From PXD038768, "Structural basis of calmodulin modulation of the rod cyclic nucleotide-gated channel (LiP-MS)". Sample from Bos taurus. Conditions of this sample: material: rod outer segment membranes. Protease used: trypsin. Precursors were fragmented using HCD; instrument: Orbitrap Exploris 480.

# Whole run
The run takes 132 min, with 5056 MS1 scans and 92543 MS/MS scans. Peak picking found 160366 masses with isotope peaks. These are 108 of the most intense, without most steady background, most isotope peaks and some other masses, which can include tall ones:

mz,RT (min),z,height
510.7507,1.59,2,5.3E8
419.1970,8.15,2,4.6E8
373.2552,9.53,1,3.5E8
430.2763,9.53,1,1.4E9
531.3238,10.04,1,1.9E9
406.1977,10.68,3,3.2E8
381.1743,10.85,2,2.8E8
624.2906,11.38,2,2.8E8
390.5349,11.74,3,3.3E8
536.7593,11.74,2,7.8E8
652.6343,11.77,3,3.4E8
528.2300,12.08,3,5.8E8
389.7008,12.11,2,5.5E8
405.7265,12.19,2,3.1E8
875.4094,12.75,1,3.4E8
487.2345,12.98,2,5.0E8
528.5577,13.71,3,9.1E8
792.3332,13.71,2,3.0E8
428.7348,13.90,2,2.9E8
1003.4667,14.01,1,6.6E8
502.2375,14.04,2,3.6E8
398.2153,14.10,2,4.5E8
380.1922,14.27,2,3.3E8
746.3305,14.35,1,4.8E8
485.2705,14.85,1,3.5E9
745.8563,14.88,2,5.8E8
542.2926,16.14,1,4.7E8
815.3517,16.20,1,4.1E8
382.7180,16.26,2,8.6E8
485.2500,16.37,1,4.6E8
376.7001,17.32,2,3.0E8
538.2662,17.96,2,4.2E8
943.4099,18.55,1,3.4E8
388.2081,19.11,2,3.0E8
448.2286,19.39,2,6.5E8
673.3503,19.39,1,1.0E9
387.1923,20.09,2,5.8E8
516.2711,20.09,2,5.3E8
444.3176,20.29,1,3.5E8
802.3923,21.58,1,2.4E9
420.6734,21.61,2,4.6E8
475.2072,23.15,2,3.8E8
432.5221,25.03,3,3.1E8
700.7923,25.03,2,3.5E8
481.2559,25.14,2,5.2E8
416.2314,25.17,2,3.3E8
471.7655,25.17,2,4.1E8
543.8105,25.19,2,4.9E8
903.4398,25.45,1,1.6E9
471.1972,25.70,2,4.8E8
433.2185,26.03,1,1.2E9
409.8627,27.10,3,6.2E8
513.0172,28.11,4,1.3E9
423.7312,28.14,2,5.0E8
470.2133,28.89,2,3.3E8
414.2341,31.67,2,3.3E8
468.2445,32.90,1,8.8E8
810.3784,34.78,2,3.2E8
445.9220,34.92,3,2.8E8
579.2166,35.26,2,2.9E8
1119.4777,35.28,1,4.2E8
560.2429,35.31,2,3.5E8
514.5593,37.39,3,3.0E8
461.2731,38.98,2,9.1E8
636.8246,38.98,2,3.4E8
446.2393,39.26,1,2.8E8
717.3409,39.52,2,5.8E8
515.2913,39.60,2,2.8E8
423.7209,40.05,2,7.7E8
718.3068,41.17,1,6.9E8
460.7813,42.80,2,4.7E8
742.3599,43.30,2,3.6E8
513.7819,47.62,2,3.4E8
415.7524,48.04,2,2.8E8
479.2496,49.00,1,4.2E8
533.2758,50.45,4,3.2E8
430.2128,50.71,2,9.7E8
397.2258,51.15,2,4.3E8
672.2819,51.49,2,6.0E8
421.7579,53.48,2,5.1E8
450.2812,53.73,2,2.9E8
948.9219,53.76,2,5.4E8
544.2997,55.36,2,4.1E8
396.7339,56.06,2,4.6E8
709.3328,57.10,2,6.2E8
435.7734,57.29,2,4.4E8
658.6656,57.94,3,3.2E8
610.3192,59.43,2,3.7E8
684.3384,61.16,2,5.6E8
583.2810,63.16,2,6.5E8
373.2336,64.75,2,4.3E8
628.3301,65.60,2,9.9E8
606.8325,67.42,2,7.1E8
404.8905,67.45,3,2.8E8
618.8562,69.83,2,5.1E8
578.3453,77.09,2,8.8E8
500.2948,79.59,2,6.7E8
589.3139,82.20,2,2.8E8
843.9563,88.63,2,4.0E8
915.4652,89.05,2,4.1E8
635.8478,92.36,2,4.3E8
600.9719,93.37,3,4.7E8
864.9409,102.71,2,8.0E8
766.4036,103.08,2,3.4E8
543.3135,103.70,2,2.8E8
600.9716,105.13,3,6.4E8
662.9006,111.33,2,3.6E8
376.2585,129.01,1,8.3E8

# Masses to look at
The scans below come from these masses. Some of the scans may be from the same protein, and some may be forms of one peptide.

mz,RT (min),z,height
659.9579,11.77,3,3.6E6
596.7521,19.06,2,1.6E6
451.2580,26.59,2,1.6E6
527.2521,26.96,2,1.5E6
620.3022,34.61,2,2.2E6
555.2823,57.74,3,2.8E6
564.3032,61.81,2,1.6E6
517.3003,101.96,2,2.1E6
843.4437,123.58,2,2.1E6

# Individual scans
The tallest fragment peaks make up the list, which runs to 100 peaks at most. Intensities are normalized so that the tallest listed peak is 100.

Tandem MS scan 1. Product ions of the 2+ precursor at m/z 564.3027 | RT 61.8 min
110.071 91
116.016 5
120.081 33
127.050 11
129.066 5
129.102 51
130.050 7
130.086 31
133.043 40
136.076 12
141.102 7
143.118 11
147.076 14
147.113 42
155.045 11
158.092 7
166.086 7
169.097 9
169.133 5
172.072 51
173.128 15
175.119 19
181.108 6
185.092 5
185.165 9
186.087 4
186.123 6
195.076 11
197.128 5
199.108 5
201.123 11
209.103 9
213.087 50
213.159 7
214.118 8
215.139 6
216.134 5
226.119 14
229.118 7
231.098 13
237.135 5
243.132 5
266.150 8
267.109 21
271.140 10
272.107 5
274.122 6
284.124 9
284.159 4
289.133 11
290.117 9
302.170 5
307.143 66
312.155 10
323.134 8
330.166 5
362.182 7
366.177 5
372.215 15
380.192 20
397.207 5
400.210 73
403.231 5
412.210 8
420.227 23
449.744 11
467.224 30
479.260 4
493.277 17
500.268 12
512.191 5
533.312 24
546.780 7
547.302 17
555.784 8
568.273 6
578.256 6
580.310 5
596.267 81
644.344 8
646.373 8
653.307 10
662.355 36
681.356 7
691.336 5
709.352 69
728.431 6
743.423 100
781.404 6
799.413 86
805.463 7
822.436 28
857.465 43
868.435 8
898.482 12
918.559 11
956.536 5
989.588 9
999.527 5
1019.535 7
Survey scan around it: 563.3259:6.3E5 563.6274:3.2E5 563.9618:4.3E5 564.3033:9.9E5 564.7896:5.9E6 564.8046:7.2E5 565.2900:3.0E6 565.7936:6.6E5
Proposed peptide: GNVNPVC[Carbamidomethyl]IVR (confidence 99%)
Fragment ions: 133.043 is imm. C(cam) | 155.045 is b2-NH3 | 158.092 is y1-NH3 | 172.072 is b2 | 175.119 is y1 | 271.140 is b3 | 372.215 is y6++ | 547.302 is y4 | 555.784 is p-NH3++ | 646.373 is y5 | 743.423 is y6 | 857.465 is y7 | 956.536 is y8

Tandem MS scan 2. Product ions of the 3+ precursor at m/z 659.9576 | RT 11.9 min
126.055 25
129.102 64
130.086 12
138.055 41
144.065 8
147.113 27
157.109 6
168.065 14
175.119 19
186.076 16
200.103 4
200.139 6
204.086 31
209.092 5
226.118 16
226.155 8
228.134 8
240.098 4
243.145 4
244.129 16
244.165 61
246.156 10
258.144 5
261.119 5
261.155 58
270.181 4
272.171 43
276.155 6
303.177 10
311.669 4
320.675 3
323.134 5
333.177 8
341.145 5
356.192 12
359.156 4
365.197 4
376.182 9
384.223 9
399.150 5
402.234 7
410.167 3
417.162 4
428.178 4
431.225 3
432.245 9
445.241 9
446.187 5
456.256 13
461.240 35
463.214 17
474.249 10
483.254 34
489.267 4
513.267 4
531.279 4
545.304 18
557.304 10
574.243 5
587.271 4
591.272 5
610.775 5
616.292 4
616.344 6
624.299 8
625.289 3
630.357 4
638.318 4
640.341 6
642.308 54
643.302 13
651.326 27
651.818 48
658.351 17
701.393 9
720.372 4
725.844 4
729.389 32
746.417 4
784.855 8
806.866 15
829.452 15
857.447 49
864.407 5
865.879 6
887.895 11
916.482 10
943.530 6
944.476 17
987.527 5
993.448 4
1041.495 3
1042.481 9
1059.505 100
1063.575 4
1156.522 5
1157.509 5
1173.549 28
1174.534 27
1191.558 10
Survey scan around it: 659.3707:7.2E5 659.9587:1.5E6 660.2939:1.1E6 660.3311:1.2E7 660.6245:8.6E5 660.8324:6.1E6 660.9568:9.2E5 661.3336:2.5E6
Proposed peptide: no peptide assigned
Several fragments fit a peptide of similar m/z: RAVETTAQSDNK, 2+, precursor 660.33. Ions: 147.113 is y1 | 261.155 is y2 | 376.182 is y3 | 456.256 is b4 | 463.214 is y4 | 557.304 is b5 | 591.272 is y5 | 658.351 is b6 | 729.389 is b7 | 857.447 is b8 | 864.407 is y8 | 944.476 is b9 | 993.448 is y9 | 1059.505 is b10 | 1173.549 is b11

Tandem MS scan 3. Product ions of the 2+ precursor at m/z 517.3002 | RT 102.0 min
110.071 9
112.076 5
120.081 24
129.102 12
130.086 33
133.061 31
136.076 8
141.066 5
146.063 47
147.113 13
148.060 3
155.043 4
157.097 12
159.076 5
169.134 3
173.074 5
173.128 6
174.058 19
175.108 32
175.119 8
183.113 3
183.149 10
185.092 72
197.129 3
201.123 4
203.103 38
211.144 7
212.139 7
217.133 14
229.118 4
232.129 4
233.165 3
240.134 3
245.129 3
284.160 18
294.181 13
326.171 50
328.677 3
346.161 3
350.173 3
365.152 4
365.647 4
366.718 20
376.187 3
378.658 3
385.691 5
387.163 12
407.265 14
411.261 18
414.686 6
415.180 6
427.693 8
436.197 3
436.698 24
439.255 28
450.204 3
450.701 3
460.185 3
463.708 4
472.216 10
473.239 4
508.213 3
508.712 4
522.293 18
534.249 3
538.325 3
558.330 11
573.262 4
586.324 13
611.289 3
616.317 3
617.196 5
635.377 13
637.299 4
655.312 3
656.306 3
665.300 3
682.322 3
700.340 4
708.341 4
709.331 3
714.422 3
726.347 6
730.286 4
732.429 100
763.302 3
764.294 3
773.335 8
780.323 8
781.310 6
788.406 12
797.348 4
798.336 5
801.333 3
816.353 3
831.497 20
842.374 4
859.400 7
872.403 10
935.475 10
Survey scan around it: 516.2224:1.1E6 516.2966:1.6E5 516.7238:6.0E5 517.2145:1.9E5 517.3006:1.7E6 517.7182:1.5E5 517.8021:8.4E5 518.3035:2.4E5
Proposed peptide: TTVPLDLFK (confidence 99%)
Fragment ions: 120.081 is imm. F | 129.102 is y1-H2O | 130.086 is y1-NH3 | 147.113 is y1 | 169.134 is internal-VP-CO | 173.128 is internal-TV-CO | 175.108 is a2 | 183.113 is internal-TV-H2O | 183.149 is internal-PL-CO | 185.092 is b2-H2O | 197.129 is internal-VP | 201.123 is internal-TV | 203.103 is b2 | 211.144 is internal-PL | 229.118 is internal-LD | 284.160 is b3-H2O | 294.181 is y2 | 326.171 is internal-PLD | 366.718 is y6++ | 376.187 is internal-DLF | 407.265 is y3 | 411.261 is internal-TVPL | 439.255 is internal-PLDL | 522.293 is y4 | 586.324 is internal-PLDLF | 635.377 is y5 | 714.422 is y6-H2O | 732.429 is y6 | 831.497 is y7

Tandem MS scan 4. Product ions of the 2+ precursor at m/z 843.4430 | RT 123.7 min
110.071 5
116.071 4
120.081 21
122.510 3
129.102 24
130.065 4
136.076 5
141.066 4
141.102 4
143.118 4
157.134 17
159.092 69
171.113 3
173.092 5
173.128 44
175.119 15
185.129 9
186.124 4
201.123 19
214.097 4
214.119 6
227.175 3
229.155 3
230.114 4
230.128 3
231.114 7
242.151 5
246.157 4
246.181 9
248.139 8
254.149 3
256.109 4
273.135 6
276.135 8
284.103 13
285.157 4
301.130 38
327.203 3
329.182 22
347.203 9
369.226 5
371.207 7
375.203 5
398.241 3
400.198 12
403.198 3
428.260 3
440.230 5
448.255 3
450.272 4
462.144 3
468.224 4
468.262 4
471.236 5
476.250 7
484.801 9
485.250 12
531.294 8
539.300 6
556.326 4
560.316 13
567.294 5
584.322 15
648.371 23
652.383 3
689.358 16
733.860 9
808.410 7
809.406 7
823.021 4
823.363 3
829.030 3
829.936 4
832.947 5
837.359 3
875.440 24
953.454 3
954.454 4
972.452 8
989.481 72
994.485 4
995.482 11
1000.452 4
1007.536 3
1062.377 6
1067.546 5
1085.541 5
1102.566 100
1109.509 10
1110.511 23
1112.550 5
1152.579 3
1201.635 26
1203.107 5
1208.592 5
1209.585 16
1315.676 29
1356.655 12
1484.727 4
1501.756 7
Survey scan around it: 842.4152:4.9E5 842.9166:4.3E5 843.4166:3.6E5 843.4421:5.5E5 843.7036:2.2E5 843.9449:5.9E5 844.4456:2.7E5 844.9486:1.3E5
Proposed peptide: AIWNVINWENVTAR (confidence 99%)
Fragment ions: 157.134 is a2 | 159.092 is imm. W | 173.092 is internal-TA | 173.128 is internal-VT-CO | 175.119 is y1 | 185.129 is b2 | 186.124 is internal-NV-CO | 201.123 is internal-VT | 214.119 is internal-NV | 246.157 is y2 | 273.135 is internal-WN-CO | 301.130 is internal-WN | 327.203 is internal-NVI | 347.203 is y3 | 371.207 is b3 | 400.198 is internal-WNV | 428.260 is y4-H2O | 468.224 is b4-NH3 | 485.250 is b4 | 556.326 is a5 | 560.316 is y5 | 567.294 is b5-NH3 | 584.322 is b5 | 689.358 is y6 | 875.440 is y7 | 972.452 is y8-NH3 | 989.481 is y8 | 1085.541 is y9-NH3 | 1102.566 is y9 | 1201.635 is y10 | 1315.676 is y11 | 1484.727 is y12-NH3 | 1501.756 is y12

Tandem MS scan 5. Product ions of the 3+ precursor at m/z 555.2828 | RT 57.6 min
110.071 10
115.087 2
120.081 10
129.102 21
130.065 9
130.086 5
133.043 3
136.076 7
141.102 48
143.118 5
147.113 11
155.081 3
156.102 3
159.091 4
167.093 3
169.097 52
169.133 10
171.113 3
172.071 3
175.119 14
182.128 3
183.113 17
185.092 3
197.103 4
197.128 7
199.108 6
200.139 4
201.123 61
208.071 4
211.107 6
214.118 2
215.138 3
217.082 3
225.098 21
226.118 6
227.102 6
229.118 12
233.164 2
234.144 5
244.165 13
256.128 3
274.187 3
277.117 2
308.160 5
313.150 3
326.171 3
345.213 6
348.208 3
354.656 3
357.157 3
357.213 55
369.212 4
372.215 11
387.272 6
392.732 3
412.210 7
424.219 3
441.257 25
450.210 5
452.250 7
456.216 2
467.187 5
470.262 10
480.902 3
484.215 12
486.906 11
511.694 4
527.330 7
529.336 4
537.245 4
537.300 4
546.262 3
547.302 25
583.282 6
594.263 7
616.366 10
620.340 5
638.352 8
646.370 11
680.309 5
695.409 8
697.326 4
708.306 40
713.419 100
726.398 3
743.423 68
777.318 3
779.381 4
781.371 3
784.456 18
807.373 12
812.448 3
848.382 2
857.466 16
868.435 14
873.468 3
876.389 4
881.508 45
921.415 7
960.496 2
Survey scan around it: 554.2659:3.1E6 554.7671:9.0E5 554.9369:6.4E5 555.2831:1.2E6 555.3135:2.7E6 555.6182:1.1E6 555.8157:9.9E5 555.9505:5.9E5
Compared with scan 1, this peptide measures about 536.24 Da heavier. The peaks in common include that scan's y1, y4, y5, y6, y6++ and y7. Shifted by that mass: scan 1's b2 to 708.306 (b8 here), b3 to 807.373 (b9 here).
Proposed peptide: SHPGASGNVNPVC[Carbamidomethyl]IVR (confidence 99%)
Fragment ions: 110.071 is imm. H | 133.043 is imm. C(cam) | 175.119 is y1 | 197.103 is a2 | 225.098 is b2 | 226.118 is internal-PGA | 274.187 is y2 | 313.150 is internal-PGAS | 354.656 is b8++ | 357.157 is internal-PVC[Carbamidomethyl] | 372.215 is y6++ | 387.272 is y3 | 450.210 is b5 | 470.262 is y8-NH3++ | 484.215 is internal-PGASGN | 537.245 is b6 | 547.302 is y4 | 594.263 is b7 | 646.370 is y5 | 680.309 is a8 | 708.306 is b8 | 726.398 is y6-NH3 | 743.423 is y6 | 779.381 is a9 | 807.373 is b9 | 857.466 is y7 | 921.415 is b10

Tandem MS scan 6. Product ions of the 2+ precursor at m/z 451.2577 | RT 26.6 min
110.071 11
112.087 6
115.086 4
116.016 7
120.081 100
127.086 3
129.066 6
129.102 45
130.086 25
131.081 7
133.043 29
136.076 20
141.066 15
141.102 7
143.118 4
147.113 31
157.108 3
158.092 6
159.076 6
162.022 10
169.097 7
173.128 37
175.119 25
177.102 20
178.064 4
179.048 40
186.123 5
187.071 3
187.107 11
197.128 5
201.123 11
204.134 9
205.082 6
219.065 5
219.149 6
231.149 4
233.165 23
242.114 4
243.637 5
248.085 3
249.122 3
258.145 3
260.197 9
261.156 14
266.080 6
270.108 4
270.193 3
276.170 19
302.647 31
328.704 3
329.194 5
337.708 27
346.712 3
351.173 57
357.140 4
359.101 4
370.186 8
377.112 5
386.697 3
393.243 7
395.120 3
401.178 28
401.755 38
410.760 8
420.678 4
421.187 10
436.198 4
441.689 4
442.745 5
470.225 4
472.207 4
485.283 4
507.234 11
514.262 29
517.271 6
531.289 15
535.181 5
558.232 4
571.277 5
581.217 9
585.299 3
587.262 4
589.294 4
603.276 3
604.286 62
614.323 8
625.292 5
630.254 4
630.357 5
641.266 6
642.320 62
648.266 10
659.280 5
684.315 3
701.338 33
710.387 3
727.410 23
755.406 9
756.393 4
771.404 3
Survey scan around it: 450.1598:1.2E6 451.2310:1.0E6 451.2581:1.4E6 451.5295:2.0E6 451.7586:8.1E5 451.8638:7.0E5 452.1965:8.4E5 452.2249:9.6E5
Proposed peptide: REDIQIK (confidence 45%); REDIQLK (confidence 45%)
Mass alone cannot separate the I and L versions.
Fragment ions for the first candidate: 112.087 is imm. R-NH3 | 129.102 is y1-H2O | 130.086 is y1-NH3 | 147.113 is y1 | 249.122 is b4-NH3++ | 260.197 is y2 | 401.178 is b3 | 442.745 is p-NH3++ | 514.262 is b4 | 614.323 is a5 | 625.292 is b5-NH3 | 642.320 is b5 | 727.410 is a6 | 755.406 is b6

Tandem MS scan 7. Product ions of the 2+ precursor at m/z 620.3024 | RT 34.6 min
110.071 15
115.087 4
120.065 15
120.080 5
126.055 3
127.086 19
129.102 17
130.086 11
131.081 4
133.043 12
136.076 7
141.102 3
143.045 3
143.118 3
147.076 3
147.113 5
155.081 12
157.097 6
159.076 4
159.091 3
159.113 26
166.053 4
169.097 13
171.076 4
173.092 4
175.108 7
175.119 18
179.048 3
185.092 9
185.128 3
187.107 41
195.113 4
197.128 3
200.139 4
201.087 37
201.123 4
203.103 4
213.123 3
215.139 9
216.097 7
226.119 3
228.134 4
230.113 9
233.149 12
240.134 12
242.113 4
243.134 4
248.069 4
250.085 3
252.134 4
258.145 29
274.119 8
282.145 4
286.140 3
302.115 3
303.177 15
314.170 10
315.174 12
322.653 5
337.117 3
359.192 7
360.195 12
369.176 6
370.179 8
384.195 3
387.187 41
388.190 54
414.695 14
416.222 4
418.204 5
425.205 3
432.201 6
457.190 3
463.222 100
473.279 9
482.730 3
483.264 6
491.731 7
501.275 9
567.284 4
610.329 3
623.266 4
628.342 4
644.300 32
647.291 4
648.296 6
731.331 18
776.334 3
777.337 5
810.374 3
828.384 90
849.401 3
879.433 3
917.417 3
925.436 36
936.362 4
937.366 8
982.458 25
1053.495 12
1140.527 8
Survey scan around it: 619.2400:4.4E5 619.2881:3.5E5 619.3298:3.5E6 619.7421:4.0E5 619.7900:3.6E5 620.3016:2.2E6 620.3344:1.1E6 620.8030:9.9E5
Proposed peptide: VSAGPPSPEDAGR (confidence 99%)
Fragment ions: 127.086 is internal-GP-CO | 131.081 is internal-SA-CO | 155.081 is internal-GP | 157.097 is internal-PS-CO | 159.076 is internal-SA | 159.113 is a2 | 169.097 is b2-H2O | 175.119 is y1 | 185.092 is internal-PS | 187.107 is b2 | 195.113 is internal-PP | 216.097 is internal-SAG | 226.119 is internal-AGP | 240.134 is b3-H2O | 252.134 is internal-GPP | 258.145 is b3 | 282.145 is internal-PPS | 303.177 is y3 | 322.653 is y6++ | 414.695 is y8++ | 418.204 is y4 | 463.222 is y9++ | 482.730 is y10-H2O++ | 491.731 is y10++ | 623.266 is internal-PPSPED | 644.300 is y6 | 731.331 is y7 | 810.374 is y8-H2O | 828.384 is y8 | 925.436 is y9 | 982.458 is y10 | 1053.495 is y11 | 1140.527 is y12

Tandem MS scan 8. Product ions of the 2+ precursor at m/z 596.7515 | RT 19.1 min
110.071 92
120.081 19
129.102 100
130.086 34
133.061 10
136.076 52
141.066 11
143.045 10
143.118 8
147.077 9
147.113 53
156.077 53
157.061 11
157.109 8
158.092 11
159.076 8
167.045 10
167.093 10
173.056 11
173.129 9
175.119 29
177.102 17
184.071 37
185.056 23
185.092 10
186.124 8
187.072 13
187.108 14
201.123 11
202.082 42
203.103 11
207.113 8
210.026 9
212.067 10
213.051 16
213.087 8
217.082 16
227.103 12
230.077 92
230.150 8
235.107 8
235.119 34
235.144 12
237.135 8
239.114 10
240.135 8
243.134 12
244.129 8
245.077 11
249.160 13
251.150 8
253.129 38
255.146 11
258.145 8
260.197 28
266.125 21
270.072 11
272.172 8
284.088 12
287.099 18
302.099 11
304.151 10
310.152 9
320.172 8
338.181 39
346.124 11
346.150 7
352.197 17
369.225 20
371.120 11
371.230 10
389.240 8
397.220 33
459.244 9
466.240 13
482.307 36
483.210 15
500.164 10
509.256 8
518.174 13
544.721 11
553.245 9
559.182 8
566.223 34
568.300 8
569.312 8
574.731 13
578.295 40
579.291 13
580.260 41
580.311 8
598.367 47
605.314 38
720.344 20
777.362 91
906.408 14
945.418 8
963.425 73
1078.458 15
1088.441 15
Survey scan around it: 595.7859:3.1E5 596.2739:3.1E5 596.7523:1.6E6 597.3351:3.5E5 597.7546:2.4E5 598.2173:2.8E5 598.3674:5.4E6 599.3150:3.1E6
Proposed peptide: NDGEGDSEEIK (confidence 99%)
Fragment ions: 129.102 is y1-H2O | 130.086 is y1-NH3 | 147.113 is y1 | 202.082 is a2 | 212.067 is b2-H2O | 213.051 is b2-NH3 | 230.077 is b2 | 260.197 is y2 | 270.072 is b3-NH3 | 284.088 is internal-DGE-H2O | 287.099 is b3 | 302.099 is internal-DGE | 346.124 is internal-SEE | 371.230 is y3-H2O | 389.240 is y3 | 605.314 is y5 | 720.344 is y6 | 777.362 is y7 | 906.408 is y8 | 945.418 is y9-H2O | 963.425 is y9 | 1078.458 is y10

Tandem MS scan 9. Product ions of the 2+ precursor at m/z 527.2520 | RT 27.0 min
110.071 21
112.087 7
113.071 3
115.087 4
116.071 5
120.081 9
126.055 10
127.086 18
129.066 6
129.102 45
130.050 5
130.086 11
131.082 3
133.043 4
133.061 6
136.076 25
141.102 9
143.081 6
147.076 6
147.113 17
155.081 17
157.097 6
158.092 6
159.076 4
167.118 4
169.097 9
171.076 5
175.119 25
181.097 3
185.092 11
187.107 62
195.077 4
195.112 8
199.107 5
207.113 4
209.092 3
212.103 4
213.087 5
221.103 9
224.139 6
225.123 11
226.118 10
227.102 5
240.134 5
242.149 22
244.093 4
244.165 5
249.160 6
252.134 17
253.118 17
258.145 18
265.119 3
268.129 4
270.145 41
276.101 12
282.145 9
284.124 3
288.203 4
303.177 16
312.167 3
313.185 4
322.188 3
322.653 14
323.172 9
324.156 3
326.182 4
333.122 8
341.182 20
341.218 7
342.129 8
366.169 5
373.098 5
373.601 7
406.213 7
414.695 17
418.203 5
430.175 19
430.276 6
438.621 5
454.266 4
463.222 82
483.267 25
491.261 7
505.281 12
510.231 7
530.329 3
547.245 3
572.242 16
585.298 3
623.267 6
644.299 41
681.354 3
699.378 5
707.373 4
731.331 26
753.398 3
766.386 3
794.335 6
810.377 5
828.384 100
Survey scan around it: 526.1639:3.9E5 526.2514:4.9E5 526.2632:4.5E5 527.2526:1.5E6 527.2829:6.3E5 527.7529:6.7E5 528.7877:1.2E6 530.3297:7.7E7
Relative to scan 7, this peptide measures about 186.10 Da lighter. Recurring here: scan 7's y3, y4, y6, y6++, y7, y8, y8++ and y9++.
Proposed peptide: AGPPSPEDAGR (confidence 99%)
Fragment ions: 112.087 is imm. R-NH3 | 129.066 is b2 | 158.092 is y1-NH3 | 175.119 is y1 | 226.118 is b3 | 244.093 is internal-DAG | 252.134 is internal-GPP | 265.119 is y5-H2O++ | 282.145 is internal-PPS | 303.177 is y3 | 322.653 is y6++ | 323.172 is b4 | 342.129 is internal-PED | 366.169 is y7++ | 414.695 is y8++ | 418.203 is y4 | 463.222 is y9++ | 547.245 is y5 | 623.267 is internal-PPSPED | 644.299 is y6 | 731.331 is y7 | 810.377 is y8-H2O | 828.384 is y8

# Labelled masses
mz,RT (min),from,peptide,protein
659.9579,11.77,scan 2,unknown,-
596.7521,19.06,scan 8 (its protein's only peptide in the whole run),NDGEGDSEEIK,ZMPSTE24 (rests on one peptide)
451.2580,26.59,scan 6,REDIQIK (I or L uncertain),C2CD2
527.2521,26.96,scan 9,AGPPSPEDAGR,C2CD2
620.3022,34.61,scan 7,VSAGPPSPEDAGR,C2CD2
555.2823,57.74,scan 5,SHPGASGNVNPVC[Carbamidomethyl]IVR,C2CD2
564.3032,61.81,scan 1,GNVNPVC[Carbamidomethyl]IVR,C2CD2
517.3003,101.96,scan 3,TTVPLDLFK,C2CD2
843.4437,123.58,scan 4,AIWNVINWENVTAR,SOD2

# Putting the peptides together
- Scans 1, 3, 5, 6, 7 and 9: 6 peptides of C2 calcium dependent domain containing 2 (C2CD2, A0AAA9SD03). These scans cover residues 139-151, 173-179, 275-290 and 344-352 of its 727 residues.